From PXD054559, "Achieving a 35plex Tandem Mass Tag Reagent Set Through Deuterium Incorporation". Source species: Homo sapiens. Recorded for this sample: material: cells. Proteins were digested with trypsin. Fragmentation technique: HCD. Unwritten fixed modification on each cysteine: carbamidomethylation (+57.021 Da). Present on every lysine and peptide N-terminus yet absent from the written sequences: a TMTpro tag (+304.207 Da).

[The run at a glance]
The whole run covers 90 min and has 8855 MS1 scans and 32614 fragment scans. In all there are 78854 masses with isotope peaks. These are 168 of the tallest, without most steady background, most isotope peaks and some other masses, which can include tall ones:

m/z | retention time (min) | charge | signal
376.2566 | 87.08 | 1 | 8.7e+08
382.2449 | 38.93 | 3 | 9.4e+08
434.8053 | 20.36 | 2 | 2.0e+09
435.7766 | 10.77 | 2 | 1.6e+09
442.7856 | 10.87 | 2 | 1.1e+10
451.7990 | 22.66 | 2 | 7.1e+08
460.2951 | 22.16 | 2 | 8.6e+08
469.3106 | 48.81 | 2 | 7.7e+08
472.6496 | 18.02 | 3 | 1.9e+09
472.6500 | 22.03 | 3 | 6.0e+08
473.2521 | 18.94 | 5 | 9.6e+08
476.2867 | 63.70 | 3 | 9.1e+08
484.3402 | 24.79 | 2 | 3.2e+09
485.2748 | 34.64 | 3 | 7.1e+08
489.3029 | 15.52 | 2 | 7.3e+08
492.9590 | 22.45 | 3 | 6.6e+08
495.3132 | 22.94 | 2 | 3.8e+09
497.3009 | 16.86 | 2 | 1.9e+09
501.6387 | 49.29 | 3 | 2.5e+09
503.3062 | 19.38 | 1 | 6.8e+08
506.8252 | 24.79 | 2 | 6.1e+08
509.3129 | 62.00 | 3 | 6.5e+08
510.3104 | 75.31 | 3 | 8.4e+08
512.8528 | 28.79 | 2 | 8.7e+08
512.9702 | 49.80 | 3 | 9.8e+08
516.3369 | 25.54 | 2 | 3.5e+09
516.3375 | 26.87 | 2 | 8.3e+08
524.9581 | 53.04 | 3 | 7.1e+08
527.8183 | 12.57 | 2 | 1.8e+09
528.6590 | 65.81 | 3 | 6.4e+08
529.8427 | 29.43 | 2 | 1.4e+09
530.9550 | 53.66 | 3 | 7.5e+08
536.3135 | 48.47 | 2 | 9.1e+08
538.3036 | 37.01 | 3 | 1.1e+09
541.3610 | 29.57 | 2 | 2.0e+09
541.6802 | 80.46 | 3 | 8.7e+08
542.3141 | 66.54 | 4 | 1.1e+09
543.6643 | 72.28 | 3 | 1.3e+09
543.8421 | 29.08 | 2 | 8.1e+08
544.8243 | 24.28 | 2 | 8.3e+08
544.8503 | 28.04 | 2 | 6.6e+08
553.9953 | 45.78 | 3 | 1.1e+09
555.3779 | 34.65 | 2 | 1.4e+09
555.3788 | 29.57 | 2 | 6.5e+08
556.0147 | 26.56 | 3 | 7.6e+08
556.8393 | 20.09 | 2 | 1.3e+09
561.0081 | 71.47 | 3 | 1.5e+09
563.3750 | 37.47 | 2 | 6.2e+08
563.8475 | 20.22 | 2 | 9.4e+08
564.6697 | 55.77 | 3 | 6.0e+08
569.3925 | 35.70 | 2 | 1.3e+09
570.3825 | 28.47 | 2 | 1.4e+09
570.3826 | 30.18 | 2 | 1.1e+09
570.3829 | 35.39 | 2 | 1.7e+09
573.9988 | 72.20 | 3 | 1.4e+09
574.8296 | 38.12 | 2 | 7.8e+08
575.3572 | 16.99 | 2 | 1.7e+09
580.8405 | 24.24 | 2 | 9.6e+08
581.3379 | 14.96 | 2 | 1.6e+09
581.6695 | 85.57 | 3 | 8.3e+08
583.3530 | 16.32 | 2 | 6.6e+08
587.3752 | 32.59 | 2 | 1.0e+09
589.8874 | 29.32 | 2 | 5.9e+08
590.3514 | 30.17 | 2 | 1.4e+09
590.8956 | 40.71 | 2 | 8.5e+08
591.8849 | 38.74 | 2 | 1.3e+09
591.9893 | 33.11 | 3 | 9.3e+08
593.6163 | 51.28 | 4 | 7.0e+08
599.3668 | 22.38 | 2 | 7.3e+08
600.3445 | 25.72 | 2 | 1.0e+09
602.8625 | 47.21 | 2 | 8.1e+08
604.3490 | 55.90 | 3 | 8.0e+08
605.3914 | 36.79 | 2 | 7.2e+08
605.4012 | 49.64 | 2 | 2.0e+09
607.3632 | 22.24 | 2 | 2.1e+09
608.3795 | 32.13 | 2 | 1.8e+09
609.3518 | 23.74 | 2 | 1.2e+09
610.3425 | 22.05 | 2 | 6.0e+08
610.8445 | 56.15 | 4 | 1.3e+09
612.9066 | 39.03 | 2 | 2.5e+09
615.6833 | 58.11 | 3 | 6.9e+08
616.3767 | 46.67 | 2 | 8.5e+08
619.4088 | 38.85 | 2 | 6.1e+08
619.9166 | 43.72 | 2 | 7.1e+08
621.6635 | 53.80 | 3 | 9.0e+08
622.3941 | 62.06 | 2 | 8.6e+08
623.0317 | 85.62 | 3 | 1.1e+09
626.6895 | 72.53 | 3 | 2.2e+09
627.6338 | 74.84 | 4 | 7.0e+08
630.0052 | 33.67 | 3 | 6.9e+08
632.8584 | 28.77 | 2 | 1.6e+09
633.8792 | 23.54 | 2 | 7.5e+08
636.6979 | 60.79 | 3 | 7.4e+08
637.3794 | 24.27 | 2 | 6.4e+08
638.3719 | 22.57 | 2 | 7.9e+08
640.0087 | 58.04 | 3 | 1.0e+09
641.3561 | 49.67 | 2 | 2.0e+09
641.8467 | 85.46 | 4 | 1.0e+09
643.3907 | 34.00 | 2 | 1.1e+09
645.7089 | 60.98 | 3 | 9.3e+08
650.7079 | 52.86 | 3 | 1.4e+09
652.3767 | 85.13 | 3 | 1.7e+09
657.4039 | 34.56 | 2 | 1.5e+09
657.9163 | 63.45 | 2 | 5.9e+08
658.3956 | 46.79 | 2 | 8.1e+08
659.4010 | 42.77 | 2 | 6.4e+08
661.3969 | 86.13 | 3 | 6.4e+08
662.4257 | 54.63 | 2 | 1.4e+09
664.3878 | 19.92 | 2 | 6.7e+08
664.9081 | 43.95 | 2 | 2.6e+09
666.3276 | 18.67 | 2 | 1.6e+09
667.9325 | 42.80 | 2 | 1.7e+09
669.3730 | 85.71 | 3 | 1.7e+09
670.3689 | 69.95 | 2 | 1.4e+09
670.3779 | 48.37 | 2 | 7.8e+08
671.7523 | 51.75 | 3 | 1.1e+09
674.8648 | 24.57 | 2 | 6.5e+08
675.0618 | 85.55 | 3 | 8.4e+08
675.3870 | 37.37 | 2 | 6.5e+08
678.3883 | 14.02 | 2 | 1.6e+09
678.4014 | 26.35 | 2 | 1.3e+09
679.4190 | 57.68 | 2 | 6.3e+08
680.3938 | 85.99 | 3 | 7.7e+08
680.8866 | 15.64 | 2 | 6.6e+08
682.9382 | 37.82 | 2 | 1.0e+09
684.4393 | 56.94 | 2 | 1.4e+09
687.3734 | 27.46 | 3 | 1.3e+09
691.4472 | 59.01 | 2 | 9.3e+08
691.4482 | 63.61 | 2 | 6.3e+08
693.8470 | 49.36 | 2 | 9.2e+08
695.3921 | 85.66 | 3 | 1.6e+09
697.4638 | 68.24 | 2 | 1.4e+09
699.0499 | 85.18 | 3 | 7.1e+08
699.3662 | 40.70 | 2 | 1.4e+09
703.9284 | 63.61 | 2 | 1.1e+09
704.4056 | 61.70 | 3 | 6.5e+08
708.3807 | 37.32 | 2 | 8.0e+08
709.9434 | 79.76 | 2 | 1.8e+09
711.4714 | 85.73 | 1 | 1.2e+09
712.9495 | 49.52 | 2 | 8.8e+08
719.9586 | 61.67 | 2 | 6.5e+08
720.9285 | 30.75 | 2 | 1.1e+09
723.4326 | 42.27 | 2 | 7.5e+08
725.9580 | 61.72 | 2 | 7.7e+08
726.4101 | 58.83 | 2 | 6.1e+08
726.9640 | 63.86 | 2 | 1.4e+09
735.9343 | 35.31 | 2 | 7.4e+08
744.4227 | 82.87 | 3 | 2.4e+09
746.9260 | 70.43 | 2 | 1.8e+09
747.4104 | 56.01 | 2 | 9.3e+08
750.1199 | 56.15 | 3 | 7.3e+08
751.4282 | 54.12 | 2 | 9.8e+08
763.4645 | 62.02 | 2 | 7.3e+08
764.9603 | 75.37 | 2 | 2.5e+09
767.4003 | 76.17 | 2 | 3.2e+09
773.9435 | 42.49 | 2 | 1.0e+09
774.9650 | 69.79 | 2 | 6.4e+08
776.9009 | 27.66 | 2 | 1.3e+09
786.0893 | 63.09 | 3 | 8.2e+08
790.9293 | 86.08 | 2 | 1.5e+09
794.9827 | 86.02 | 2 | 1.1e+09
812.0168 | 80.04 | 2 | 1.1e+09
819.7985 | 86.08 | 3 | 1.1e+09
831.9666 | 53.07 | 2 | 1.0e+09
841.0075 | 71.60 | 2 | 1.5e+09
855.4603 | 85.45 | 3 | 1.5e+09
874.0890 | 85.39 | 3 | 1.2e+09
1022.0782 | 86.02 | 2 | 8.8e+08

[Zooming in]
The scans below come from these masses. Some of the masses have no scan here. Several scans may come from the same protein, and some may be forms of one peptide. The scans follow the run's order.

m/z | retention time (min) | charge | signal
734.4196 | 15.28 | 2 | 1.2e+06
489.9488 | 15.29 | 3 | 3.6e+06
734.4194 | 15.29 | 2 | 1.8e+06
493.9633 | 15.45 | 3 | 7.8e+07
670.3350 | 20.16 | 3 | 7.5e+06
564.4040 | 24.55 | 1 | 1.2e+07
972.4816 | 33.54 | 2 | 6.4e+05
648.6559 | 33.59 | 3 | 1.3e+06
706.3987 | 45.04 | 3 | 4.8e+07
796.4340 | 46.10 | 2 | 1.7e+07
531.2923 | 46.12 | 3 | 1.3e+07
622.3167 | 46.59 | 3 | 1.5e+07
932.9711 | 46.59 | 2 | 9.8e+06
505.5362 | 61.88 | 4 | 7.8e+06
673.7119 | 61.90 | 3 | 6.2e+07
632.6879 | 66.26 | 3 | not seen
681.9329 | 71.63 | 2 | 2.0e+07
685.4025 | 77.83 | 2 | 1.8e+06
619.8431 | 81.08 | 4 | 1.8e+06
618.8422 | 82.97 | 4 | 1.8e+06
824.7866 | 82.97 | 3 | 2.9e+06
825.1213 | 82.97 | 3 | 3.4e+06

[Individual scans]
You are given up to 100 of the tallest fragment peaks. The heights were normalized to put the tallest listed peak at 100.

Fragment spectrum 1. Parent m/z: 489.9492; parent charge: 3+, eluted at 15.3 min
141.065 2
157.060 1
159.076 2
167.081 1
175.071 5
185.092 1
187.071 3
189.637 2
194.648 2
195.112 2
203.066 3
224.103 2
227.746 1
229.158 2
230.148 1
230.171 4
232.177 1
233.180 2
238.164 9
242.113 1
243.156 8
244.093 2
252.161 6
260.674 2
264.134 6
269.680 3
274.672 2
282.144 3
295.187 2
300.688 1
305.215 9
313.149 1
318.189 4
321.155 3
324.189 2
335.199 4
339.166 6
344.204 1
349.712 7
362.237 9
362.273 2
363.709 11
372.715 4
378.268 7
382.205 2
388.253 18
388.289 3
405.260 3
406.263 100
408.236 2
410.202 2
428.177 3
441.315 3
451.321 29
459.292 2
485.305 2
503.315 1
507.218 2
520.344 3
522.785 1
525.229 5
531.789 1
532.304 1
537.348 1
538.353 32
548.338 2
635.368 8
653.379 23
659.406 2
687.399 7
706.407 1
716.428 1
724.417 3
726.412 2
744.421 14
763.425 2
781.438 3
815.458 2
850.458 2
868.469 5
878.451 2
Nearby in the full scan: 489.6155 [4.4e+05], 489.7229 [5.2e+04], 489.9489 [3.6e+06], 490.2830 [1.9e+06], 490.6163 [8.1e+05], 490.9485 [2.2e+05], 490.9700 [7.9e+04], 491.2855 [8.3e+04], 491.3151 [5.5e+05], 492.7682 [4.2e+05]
Annotation: 159.076 [AD-CO internal]; 167.081 [PS-H2O internal]; 175.071 [DS-CO internal]; 185.092 [PS internal]; 187.071 [AD internal]; 195.112 [PP internal]; 203.066 [DS internal]; 224.103 [PSG-H2O internal]; 242.113 [PSG internal]; 244.093 [GAD internal]; 260.674 [y2-H2O++]; 264.134 [PPS-H2O internal]; 269.680 [y2++]; 282.144 [PPS internal]; 305.215 [intact tag]; 313.149 [PSGA internal]; 318.189 [y3-H2O++]; 339.166 [PPSG internal]; 378.268 [a1]; 406.263 [b1]; 410.202 [PPSGA internal]; 428.177 [PSGAD internal]; 451.321 [y1]; 485.305 [b2-H2O]; 503.315 [b2]; 520.344 [y2-H2O]; 522.785 [y8-H2O++]; 525.229 [PPSGAD internal]; 531.789 [y8++]; 538.353 [y2]; 635.368 [y3-H2O]; 653.379 [y3]; 659.406 [a4]; 687.399 [b4]; 706.407 [y4-H2O]; 716.428 [a5]; 724.417 [y4]; 726.412 [b5-H2O]; 744.421 [b5]; 763.425 [y5-H2O]; 781.438 [y5]; 815.458 [b6]; 850.458 [y6-H2O]; 868.469 [y6]
Ranking: {"TPPSGADSK": 0.99}

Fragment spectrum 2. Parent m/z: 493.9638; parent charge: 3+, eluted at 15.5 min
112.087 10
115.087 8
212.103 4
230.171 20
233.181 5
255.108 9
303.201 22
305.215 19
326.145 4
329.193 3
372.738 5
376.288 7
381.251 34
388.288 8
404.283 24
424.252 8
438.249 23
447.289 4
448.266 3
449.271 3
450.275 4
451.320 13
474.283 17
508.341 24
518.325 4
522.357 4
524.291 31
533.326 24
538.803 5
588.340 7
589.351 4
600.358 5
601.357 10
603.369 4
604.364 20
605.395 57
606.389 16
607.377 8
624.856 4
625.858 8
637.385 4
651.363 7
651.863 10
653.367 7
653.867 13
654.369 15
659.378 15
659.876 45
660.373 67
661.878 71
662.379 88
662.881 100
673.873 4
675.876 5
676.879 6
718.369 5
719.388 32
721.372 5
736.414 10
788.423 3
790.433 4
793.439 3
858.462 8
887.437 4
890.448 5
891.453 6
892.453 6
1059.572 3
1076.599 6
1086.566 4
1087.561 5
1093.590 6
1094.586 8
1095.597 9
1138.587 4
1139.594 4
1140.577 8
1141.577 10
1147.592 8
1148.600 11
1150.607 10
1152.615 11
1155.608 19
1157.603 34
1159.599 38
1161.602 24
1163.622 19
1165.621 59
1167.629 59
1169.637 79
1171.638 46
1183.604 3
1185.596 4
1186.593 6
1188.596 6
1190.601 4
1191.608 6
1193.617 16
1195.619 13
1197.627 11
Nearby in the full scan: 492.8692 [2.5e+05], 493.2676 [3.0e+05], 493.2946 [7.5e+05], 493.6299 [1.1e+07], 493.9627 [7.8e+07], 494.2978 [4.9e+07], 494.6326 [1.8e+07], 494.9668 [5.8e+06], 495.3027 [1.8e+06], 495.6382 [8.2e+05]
Annotation: 112.087 [R-NH3 immonium]; 303.201 [y3++]; 305.215 [intact tag]; 372.738 [y4-NH3++]; 376.288 [a1]; 381.251 [y4++]; 404.283 [b1]; 438.249 [b5++]; 451.320 [y1]; 474.283 [y6++]; 508.341 [y2]; 533.326 [b2]; 538.803 [y7++]; 604.364 [b3]; 605.395 [y3]; 719.388 [b4]; 858.462 [b5-NH3]; 1059.572 [y7-NH3]; 1076.599 [y7]
Ranking: {"VEADRPGK": 0.99}

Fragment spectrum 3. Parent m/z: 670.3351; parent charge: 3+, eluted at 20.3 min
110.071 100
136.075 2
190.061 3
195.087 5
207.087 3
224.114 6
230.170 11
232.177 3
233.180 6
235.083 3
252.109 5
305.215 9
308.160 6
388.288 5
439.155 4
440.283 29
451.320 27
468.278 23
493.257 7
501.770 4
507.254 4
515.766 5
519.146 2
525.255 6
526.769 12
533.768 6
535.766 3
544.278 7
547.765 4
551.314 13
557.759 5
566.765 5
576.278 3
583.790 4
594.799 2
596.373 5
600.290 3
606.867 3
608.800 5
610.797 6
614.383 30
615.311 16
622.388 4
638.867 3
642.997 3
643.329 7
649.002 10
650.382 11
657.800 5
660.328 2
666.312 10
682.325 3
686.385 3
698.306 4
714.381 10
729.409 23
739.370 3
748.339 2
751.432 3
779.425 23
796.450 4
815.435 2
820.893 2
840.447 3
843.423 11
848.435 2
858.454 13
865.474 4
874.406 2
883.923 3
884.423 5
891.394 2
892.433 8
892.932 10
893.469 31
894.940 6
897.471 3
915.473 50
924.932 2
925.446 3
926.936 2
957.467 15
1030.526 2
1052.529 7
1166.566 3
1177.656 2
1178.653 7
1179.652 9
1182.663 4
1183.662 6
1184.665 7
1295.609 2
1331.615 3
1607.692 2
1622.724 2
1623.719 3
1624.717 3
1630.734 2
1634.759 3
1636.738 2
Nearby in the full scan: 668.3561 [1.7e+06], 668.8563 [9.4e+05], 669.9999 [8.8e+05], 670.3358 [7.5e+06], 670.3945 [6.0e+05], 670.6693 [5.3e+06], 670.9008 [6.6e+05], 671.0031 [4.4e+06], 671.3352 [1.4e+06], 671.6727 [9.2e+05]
Annotation: 110.071 [H immonium]; 136.075 [Y immonium]; 195.087 [HG internal]; 224.114 [NH-CO internal]; 252.109 [NH internal]; 305.215 [intact tag]; 439.155 [HGED internal]; 440.283 [a1]; 451.320 [y1]; 468.278 [b1]; 526.769 [y6++]; 547.765 [b6++]; 551.314 [b2-CH4SO]; 576.278 [b7++]; 583.790 [y7++]; 596.373 [y2-H2O]; 614.383 [y2]; 615.311 [b2]; 649.002 [prec-CH4SO+++]; 650.382 [b3-CH4SO]; 686.385 [a3]; 698.306 [b9++]; 714.381 [b3]; 729.409 [y3]; 779.425 [b4-CH4SO]; 840.447 [y4-H2O]; 843.423 [b4]; 858.454 [y4]; 893.469 [b5-CH4SO]; 897.471 [y5-H2O]; 915.473 [y5]; 957.467 [b5]; 1030.526 [b6-CH4SO]; 1052.529 [y6]; 1166.566 [y7]; 1295.609 [y8]; 1331.615 [b9-CH4SO]
Ranking: {"YM(+15.99)VENHGEDYK": 0.99}

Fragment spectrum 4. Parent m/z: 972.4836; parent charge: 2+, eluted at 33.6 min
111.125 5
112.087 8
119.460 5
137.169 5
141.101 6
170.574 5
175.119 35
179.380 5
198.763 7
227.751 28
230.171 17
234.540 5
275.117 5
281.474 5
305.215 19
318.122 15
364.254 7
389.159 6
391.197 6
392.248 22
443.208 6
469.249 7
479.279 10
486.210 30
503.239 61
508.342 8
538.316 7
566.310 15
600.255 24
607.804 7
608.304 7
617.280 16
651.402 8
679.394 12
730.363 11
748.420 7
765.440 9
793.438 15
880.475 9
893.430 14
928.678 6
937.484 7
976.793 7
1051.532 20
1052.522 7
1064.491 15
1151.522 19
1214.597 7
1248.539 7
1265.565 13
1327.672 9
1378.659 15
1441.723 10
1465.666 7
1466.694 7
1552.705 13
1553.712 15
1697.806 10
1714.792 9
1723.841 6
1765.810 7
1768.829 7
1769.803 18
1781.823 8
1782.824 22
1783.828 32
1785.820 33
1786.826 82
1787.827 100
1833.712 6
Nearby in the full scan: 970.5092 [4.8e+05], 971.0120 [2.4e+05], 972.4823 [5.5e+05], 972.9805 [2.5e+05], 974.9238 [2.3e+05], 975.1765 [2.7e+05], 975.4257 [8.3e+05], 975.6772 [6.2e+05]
Annotation: 112.087 [R-NH3 immonium]; 175.119 [y1]; 305.215 [intact tag]; 318.122 [y2-NH3]; 364.254 [a1]; 389.159 [y3-NH3]; 391.197 [NYL internal]; 392.248 [b1]; 479.279 [b2]; 486.210 [y4-NH3]; 503.239 [y4]; 538.316 [a3]; 566.310 [b3]; 600.255 [y5-NH3]; 617.280 [y5]; 651.402 [a4]; 679.394 [b4]; 730.363 [y6]; 765.440 [a5]; 793.438 [b5]; 880.475 [b6]; 893.430 [y7]; 937.484 [b7]; 1051.532 [b8]; 1064.491 [y9]; 1151.522 [y10]; 1214.597 [b9]; 1248.539 [y11-NH3]; 1265.565 [y11]; 1327.672 [b10]; 1378.659 [y12]; 1441.723 [b11]; 1465.666 [y13]; 1552.705 [y14]; 1553.712 [y14 iso1]
Ranking: {"SSSLNSGNYLNPACR": 0.99}

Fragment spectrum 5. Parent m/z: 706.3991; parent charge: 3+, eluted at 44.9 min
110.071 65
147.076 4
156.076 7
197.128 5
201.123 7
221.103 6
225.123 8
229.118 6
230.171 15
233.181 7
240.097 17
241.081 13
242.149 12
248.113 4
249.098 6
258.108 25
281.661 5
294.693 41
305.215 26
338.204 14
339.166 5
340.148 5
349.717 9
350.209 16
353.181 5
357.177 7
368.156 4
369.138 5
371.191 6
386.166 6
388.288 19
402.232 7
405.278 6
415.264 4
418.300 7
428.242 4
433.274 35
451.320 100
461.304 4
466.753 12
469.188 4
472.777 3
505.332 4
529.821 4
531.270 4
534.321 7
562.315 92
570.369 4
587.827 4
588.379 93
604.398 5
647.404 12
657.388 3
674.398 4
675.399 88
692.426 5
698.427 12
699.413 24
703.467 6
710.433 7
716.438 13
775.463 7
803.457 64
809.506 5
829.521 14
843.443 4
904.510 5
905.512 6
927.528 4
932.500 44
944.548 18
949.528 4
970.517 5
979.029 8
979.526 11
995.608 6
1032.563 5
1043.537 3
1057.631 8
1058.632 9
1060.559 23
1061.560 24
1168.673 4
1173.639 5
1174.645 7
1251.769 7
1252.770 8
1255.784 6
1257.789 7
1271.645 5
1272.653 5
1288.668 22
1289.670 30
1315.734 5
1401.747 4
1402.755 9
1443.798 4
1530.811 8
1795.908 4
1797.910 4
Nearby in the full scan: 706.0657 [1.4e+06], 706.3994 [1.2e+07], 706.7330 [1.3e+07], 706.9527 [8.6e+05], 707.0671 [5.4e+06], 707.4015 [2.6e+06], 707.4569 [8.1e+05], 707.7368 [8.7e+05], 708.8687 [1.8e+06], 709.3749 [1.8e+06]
Annotation: 110.071 [H immonium]; 201.123 [LD-CO internal]; 229.118 [LD internal]; 240.097 [QE-H2O internal]; 242.149 [LQ internal]; 258.108 [QE internal]; 294.693 [y2++]; 305.215 [intact tag]; 350.209 [y3-NH3++]; 353.181 [ELQ-H2O internal]; 357.177 [QLD internal]; 368.156 [QEQ-H2O internal]; 371.191 [ELQ internal]; 386.166 [QEQ internal]; 405.278 [a1]; 415.264 [y4++]; 433.274 [b1]; 451.320 [y1]; 472.777 [y5++]; 534.321 [a2]; 562.315 [b2]; 570.369 [y2-H2O]; 588.379 [y2]; 647.404 [a3]; 657.388 [b3-H2O]; 675.399 [b3]; 698.427 [y3-H2O]; 699.413 [y3-NH3]; 716.438 [y3]; 775.463 [a4]; 803.457 [b4]; 829.521 [y4]; 904.510 [a5]; 905.512 [a5 iso1]; 927.528 [y5-NH3]; 932.500 [b5]; 944.548 [y5]; 1032.563 [a6]; 1043.537 [b6-NH3]; 1057.631 [y6]; 1058.632 [y6 iso1]; 1060.559 [b6]; 1061.560 [b6 iso1]; 1168.673 [y7-NH3]; 1173.639 [b7]; 1271.645 [b8-NH3]; 1272.653 [b8-NH3 iso1]; 1288.668 [b8]; 1289.670 [b8 iso1]; 1401.747 [b9]
Ranking: {"QELQEQLDLQHK": 0.99}

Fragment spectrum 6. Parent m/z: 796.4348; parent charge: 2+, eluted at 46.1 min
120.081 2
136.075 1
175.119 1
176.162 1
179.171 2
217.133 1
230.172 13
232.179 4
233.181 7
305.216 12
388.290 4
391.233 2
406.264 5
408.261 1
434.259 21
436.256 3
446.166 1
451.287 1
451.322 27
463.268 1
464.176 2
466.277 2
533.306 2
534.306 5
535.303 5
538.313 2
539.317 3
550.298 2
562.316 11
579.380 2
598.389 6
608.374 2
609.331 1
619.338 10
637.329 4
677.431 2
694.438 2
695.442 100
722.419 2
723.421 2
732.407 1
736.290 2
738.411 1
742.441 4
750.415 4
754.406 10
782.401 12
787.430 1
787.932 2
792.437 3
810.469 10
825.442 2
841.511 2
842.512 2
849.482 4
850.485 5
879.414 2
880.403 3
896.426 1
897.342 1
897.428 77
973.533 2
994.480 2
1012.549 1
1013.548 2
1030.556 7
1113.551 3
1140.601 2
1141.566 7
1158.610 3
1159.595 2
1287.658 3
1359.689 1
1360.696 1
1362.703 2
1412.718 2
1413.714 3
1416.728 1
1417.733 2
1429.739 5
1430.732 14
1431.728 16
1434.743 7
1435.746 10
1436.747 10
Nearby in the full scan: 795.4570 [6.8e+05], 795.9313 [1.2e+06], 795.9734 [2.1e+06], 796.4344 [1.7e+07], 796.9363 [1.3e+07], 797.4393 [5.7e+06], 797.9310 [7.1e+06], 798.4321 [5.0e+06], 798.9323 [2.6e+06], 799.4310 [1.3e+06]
Annotation: 120.081 [F immonium]; 136.075 [Y immonium]; 305.216 [intact tag]; 406.264 [a1]; 434.259 [b1]; 451.322 [y1]; 464.176 [QGYD internal]; 562.316 [b2]; 598.389 [y2]; 619.338 [b3]; 677.431 [y3-H2O]; 695.442 [y3]; 754.406 [a4]; 782.401 [b4]; 787.430 [prec-H2O++]; 787.932 [prec-H2O++ iso1]; 810.469 [y4]; 879.414 [b5-H2O]; 880.403 [b5-NH3]; 897.428 [b5]; 973.533 [y5]; 994.480 [b6]; 1012.549 [y6-H2O]; 1030.556 [y6]; 1140.601 [y7-H2O]; 1158.610 [y7]
Ranking: {"EQGYDPFK": 0.99}

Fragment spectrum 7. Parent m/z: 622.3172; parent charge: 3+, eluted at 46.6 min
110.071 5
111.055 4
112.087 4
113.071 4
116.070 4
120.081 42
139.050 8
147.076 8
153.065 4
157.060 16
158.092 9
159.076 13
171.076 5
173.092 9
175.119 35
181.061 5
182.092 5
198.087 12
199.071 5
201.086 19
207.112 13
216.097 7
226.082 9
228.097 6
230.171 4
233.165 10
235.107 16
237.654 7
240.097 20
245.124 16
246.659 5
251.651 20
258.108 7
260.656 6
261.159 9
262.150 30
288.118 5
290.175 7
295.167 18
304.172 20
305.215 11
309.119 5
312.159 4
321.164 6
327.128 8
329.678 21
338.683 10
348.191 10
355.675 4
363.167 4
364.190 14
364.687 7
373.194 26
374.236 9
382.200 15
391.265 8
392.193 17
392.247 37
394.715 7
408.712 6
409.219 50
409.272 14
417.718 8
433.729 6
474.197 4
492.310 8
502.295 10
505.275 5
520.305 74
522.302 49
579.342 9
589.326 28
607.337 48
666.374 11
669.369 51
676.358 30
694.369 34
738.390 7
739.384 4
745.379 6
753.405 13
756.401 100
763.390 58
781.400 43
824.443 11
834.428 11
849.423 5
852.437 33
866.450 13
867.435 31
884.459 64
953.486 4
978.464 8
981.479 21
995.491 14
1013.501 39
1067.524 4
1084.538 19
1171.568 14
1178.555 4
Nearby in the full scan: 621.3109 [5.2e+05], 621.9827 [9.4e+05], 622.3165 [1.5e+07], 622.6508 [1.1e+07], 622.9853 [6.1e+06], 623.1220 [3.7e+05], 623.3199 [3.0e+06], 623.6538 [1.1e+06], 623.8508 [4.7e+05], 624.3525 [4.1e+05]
Annotation: 112.087 [R-NH3 immonium]; 120.081 [F immonium]; 158.092 [y1-NH3]; 159.076 [SA internal]; 173.092 [AE-CO internal]; 175.119 [y1]; 198.087 [QS-H2O internal]; 201.086 [AE internal]; 207.112 [SF-CO internal]; 216.097 [QS internal]; 233.165 [FL-CO internal]; 235.107 [SF internal]; 240.097 [EQ-H2O internal]; 245.124 [y2-NH3]; 258.108 [EQ internal]; 261.159 [FL internal]; 262.150 [y2]; 288.118 [SAE internal]; 305.215 [intact tag]; 348.191 [SFL internal]; 363.167 [QSF internal]; 392.193 [y3-NH3]; 392.247 [b1]; 409.219 [y3]; 433.729 [y7-H2O++]; 492.310 [a2]; 502.295 [b2-H2O]; 505.275 [y4-NH3]; 520.305 [b2]; 522.302 [y4]; 579.342 [a3]; 589.326 [b3-H2O]; 607.337 [b3]; 666.374 [a4]; 669.369 [y5]; 676.358 [b4-H2O]; 694.369 [b4]; 738.390 [y6-H2O]; 753.405 [a5]; 756.401 [y6]; 763.390 [b5-H2O]; 781.400 [b5]; 824.443 [a6]; 834.428 [b6-H2O]; 852.437 [b6]; 866.450 [y7-H2O]; 867.435 [y7-NH3]; 884.459 [y7]; 953.486 [a7]; 981.479 [b7]; 995.491 [y8-H2O]; 1013.501 [y8]; 1084.538 [y9]; 1171.568 [y10]; 1178.555 [b9-H2O]
Ranking: {"SQSSSAEQSFLFSR": 0.99}

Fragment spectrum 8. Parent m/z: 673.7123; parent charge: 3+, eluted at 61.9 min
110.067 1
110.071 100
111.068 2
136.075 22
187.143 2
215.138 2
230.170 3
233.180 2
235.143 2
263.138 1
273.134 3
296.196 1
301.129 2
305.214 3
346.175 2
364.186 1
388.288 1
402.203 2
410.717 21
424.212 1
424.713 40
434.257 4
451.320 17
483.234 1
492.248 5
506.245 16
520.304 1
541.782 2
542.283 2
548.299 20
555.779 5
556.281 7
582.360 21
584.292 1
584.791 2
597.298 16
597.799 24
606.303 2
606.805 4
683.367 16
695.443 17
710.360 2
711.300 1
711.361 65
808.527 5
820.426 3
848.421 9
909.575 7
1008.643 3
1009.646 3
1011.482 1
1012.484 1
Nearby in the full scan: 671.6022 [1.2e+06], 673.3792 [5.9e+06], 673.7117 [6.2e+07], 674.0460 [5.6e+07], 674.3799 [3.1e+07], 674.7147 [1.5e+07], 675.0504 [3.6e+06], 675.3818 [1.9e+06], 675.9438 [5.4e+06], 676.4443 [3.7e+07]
Annotation: 110.071 [H immonium]; 136.075 [Y immonium]; 187.143 [TI-CO internal]; 215.138 [TI internal]; 235.143 [YV-CO internal]; 263.138 [YV internal]; 273.134 [YH-CO internal]; 301.129 [YH internal]; 305.214 [intact tag]; 346.175 [YVT-H2O internal]; 364.186 [YVT internal]; 424.713 [b4++]; 434.257 [b1]; 451.320 [y1]; 506.245 [b5++]; 520.304 [a2]; 548.299 [b2]; 555.779 [b6++]; 556.281 [b6++ iso1]; 582.360 [y2]; 597.298 [b7-H2O++]; 606.303 [b7++]; 683.367 [a3]; 695.443 [y3]; 711.361 [b3]; 808.527 [y4]; 820.426 [a4]; 848.421 [b4]; 909.575 [y5]; 1008.643 [y6]; 1009.646 [y6 iso1]; 1011.482 [b5]; 1012.484 [b5 iso1]
Ranking: {"ENYHYVTILMK": 0.99}

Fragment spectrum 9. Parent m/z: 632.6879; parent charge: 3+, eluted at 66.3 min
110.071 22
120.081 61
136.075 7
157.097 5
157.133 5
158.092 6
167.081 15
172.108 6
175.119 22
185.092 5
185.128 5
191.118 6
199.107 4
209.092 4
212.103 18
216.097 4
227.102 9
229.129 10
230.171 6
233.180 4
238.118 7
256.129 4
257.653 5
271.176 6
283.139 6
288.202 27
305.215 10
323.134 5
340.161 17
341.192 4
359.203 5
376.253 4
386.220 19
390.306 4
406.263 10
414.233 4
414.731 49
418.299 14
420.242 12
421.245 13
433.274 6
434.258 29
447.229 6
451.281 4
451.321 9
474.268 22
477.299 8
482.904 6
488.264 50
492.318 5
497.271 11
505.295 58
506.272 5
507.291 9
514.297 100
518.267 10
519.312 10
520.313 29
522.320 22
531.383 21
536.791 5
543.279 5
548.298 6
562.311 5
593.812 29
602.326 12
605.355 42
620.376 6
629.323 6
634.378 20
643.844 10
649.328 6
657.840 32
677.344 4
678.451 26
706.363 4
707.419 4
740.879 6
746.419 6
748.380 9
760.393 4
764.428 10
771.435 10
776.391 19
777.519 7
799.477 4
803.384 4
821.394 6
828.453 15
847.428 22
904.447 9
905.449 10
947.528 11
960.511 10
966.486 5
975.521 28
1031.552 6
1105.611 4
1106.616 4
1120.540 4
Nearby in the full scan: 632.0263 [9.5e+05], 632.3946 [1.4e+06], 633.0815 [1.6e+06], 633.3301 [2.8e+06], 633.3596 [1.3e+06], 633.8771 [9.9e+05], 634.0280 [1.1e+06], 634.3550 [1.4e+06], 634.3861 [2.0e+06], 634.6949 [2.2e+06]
Annotation: 120.081 [F immonium]; 158.092 [y1-NH3]; 175.119 [y1]; 305.215 [intact tag]; 390.306 [a1]; 418.299 [b1]; 447.229 [y4]; 518.267 [y5]; 531.383 [b2]; 678.451 [b3]; 760.393 [y7]; 777.519 [b4]; 847.428 [y8]; 904.447 [y9]; 905.449 [y9 iso1]
Ranking: {"ILFVSQGSEIASQGR": 0.99}

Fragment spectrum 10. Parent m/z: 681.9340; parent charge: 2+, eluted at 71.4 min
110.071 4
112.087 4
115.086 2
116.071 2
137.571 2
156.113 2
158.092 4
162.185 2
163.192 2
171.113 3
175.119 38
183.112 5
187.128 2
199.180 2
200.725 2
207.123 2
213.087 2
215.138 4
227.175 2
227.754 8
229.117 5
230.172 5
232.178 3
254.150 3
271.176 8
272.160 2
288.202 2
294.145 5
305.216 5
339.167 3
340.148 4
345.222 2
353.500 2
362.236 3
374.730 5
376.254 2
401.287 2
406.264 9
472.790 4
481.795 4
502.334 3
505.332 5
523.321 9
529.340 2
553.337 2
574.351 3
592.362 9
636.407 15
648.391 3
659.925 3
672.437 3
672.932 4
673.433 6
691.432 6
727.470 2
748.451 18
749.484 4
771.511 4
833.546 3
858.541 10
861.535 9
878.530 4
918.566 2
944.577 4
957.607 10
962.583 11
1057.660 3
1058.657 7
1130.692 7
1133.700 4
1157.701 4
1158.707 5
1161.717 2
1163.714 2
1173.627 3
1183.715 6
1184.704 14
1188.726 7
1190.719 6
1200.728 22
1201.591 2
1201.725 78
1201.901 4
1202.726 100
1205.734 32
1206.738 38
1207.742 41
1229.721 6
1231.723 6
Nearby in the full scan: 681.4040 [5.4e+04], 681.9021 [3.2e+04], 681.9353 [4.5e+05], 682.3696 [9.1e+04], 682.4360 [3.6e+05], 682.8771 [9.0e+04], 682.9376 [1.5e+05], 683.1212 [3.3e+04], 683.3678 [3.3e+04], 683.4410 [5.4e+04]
Annotation: 112.087 [R-NH3 immonium]; 158.092 [y1-NH3]; 175.119 [y1]; 254.150 [GLT-H2O internal]; 271.176 [y2-NH3]; 272.160 [GLT internal]; 288.202 [y2]; 305.216 [intact tag]; 401.287 [y3]; 406.264 [b1]; 502.334 [y4]; 505.332 [b2]; 574.351 [b3-H2O]; 592.362 [b3]; 672.437 [y6]; 672.932 [prec-H2O++]; 673.433 [prec-H2O++ iso1]; 691.432 [b4]; 748.451 [b5]; 771.511 [y7]; 833.546 [a6]; 858.541 [y8]; 861.535 [b6]; 944.577 [b7-H2O]; 957.607 [y9]; 962.583 [b7]; 1057.660 [b8-H2O]
Ranking: {"TVSVGLTLLR": 0.99}

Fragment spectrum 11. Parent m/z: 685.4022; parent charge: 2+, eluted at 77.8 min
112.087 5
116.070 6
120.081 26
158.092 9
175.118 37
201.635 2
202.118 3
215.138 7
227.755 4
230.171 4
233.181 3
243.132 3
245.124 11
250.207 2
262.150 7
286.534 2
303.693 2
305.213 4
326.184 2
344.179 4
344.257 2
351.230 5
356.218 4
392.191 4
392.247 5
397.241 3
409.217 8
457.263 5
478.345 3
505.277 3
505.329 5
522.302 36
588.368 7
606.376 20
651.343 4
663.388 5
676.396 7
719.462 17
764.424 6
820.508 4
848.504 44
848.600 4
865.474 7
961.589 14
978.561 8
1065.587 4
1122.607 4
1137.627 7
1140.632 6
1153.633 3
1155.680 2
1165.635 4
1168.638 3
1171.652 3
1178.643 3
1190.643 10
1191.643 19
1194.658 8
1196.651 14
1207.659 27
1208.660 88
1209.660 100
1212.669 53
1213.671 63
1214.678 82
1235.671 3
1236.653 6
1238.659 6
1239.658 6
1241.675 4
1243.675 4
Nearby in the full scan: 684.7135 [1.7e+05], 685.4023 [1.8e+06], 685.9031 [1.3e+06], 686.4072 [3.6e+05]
Annotation: 112.087 [R-NH3 immonium]; 120.081 [F immonium]; 158.092 [y1-NH3]; 175.118 [y1]; 245.124 [y2-NH3]; 262.150 [y2]; 305.213 [intact tag]; 344.179 [TLE internal]; 356.218 [LEL internal]; 392.191 [y3-NH3]; 392.247 [b1]; 409.217 [y3]; 457.263 [LTLE internal]; 505.277 [y4-NH3]; 505.329 [b2]; 522.302 [y4]; 588.368 [b3-H2O]; 606.376 [b3]; 651.343 [y5]; 676.396 [prec-H2O++]; 719.462 [b4]; 764.424 [y6]; 820.508 [a5]; 848.504 [b5]; 865.474 [y7]; 961.589 [b6]; 978.561 [y8]
Ranking: {"SLTLELFSR": 0.99}

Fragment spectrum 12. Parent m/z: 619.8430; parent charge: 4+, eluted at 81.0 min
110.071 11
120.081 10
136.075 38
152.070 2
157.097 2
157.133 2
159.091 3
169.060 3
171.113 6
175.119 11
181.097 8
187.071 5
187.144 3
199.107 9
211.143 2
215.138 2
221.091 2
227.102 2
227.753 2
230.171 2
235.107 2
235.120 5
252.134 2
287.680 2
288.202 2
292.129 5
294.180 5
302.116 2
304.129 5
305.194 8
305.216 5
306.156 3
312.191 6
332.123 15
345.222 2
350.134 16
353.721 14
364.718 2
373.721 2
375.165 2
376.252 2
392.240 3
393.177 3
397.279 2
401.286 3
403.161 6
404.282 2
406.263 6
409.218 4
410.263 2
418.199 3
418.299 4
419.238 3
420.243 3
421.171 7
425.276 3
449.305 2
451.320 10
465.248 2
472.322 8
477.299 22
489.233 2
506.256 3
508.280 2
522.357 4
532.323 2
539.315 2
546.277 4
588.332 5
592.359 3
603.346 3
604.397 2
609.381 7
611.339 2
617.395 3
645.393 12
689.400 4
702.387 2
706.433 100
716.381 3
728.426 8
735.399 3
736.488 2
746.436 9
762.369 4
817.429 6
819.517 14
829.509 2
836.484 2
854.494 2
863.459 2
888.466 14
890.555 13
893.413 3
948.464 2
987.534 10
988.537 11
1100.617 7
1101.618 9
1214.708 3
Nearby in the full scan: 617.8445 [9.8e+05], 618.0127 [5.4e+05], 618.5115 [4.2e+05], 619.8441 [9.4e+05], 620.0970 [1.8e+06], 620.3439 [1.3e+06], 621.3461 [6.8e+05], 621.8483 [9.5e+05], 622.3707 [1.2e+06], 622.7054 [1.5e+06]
Annotation: 110.071 [H immonium]; 136.075 [Y immonium]; 175.119 [y1]; 294.180 [PTI-H2O internal]; 305.216 [intact tag]; 312.191 [PTI internal]; 397.279 [ILVA internal]; 406.263 [b1]; 409.218 [y3]; 421.171 [TMST internal]; 425.276 [PTIL internal]; 449.305 [a2]; 477.299 [b2]; 546.277 [y4]; 617.395 [a4]; 645.393 [b4]; 716.381 [y6]; 728.426 [b5-H2O]; 746.436 [b5]; 817.429 [y7]; 888.466 [y8]; 987.534 [y9]; 988.537 [y9 iso1]; 1100.617 [y10]; 1101.618 [y10 iso1]
Ranking: {"TAPATMSTPTILVATAVHAYR": 0.99}

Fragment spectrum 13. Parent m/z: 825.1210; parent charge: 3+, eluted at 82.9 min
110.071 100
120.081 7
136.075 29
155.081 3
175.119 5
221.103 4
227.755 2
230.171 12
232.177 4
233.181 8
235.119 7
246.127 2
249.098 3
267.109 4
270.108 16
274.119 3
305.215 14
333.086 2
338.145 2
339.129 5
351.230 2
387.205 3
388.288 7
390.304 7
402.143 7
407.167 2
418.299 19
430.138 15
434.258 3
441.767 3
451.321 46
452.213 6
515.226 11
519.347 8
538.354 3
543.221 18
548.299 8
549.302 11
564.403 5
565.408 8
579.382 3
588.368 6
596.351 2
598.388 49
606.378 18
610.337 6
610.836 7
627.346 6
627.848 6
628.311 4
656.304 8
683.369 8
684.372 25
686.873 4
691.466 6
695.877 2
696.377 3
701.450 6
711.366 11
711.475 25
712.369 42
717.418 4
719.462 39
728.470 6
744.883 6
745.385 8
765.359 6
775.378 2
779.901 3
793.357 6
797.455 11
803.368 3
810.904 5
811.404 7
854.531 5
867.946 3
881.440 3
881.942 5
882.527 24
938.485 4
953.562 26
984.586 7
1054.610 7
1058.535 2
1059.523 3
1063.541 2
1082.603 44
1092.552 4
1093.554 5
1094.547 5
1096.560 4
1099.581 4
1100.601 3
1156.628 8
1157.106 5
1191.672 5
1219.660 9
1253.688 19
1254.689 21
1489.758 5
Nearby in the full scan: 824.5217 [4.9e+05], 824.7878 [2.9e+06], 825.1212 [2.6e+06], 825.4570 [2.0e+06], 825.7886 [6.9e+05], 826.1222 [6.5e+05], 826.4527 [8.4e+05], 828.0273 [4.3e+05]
Annotation: 110.071 [H immonium]; 120.081 [F immonium]; 136.075 [Y immonium]; 155.081 [PG internal]; 235.119 [HP internal]; 249.098 [EH-H2O internal]; 267.109 [EH internal]; 270.108 [PGD internal]; 305.215 [intact tag]; 333.086 [GDC internal]; 338.145 [AEH internal]; 387.205 [CLI internal]; 390.304 [a1]; 407.167 [HPGD internal]; 418.299 [b1]; 430.138 [PGDC internal]; 451.321 [y1]; 519.347 [b2]; 543.221 [PGDCL internal]; 588.368 [b3-H2O]; 598.388 [y2]; 606.378 [b3]; 610.337 [b8++]; 610.836 [b8++ iso1]; 627.346 [y8++]; 627.848 [y8++ iso1]; 656.304 [PGDCLI internal]; 686.873 [y9-H2O++]; 691.466 [a4]; 695.877 [y9++]; 696.377 [y9++ iso1]; 701.450 [b4-H2O]; 711.475 [y3]; 719.462 [b4]; 744.883 [b11++]; 745.385 [b11++ iso1]; 854.531 [a5]; 881.440 [b13++]; 881.942 [b13++ iso1]; 882.527 [b5]; 953.562 [b6]; 984.586 [y5]; 1054.610 [a7]; 1082.603 [b7]; 1156.628 [y7]; 1191.672 [a8]; 1219.660 [b8]; 1253.688 [y8]; 1254.689 [y8 iso1]
Ranking: {"LTSLYAEHPGDCLIFK as its M+1 isotope": 0.99}

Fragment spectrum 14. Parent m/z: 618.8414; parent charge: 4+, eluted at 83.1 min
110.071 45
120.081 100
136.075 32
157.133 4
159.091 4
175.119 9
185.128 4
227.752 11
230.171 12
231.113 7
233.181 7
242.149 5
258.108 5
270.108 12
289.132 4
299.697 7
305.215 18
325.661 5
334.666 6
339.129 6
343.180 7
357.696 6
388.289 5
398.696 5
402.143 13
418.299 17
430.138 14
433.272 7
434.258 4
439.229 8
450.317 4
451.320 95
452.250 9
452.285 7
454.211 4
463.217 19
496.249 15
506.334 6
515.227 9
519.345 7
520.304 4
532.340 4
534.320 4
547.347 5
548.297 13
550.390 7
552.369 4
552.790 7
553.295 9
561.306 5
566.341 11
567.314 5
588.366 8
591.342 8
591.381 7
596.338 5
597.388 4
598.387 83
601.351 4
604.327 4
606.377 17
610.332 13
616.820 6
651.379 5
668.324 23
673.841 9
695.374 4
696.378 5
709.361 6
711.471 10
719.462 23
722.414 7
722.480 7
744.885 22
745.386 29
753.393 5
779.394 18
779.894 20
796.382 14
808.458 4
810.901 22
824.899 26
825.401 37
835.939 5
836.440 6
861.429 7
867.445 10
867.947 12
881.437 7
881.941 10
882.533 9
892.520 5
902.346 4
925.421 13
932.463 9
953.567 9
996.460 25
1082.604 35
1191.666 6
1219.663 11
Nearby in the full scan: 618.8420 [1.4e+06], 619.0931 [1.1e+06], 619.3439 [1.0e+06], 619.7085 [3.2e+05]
Annotation: 110.071 [H immonium]; 120.081 [F immonium]; 136.075 [Y immonium]; 270.108 [PGD internal]; 299.697 [y2++]; 305.215 [intact tag]; 418.299 [b1]; 430.138 [PGDC internal]; 451.320 [y1]; 519.345 [b2]; 588.366 [b3-H2O]; 598.387 [y2]; 606.377 [b3]; 610.332 [b8++]; 711.471 [y3]; 719.462 [b4]; 744.885 [b11++]; 745.386 [b11++ iso1]; 824.899 [b12++]; 825.401 [b12++ iso1]; 881.437 [b13++]; 881.941 [b13++ iso1]; 953.567 [b6]; 1082.604 [b7]; 1191.666 [a8]; 1219.663 [b8]
Ranking: {"LTSLYAEHPGDCLIFK": 0.99}

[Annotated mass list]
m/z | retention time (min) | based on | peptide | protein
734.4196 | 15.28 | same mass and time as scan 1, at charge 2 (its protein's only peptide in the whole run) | TPPSGADSK | USP36 (rests on one peptide)
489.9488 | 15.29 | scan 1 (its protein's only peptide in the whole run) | TPPSGADSK | USP36 (rests on one peptide)
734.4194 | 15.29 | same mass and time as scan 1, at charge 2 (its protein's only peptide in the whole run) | TPPSGADSK | USP36 (rests on one peptide)
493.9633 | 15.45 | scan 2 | VEADRPGK | RBMX (or a close relative)
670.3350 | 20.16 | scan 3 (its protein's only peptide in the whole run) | YM(+15.99)VENHGEDYK | NOP16 (rests on one peptide)
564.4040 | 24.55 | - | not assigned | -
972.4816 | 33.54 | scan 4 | SSSLNSGNYLNPACR | SCML2
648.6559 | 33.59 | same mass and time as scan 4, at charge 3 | SSSLNSGNYLNPACR | SCML2
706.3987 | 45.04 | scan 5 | QELQEQLDLQHK | MAD1L1
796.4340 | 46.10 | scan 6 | EQGYDPFK | NUDT15
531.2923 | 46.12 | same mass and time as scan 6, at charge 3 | EQGYDPFK | NUDT15
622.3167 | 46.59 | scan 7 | SQSSSAEQSFLFSR | MAD1L1
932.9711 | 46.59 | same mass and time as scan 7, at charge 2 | SQSSSAEQSFLFSR | MAD1L1
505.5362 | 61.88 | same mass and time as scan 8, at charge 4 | ENYHYVTILMK | NUDT15
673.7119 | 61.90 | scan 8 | ENYHYVTILMK | NUDT15
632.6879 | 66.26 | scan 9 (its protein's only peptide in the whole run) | ILFVSQGSEIASQGR | UFSP2 (rests on one peptide)
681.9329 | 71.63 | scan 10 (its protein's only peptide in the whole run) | TVSVGLTLLR | NUP210 (rests on one peptide)
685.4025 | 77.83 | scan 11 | SLTLELFSR | MAD1L1
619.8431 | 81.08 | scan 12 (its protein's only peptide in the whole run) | TAPATMSTPTILVATAVHAYR | FKBP15 (rests on one peptide)
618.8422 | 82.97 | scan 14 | LTSLYAEHPGDCLIFK | MAD1L1
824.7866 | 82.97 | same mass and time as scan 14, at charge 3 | LTSLYAEHPGDCLIFK | MAD1L1
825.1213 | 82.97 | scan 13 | LTSLYAEHPGDCLIFK as its M+1 isotope | MAD1L1

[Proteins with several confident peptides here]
- Scans 5, 7, 11, 13 and 14: 4 peptides of Mitotic spindle assembly checkpoint protein MAD1 (MAD1L1, Q9Y6D9). These scans cover residues 188-199, 482-495, 651-666 and 706-714 of its 718 residues.
- Scans 6 and 8: 2 peptides of Nucleotide triphosphate diphosphatase NUDT15 (NUDT15, Q9NV35). These scans cover residues 88-98 and 143-150 of its 164 residues.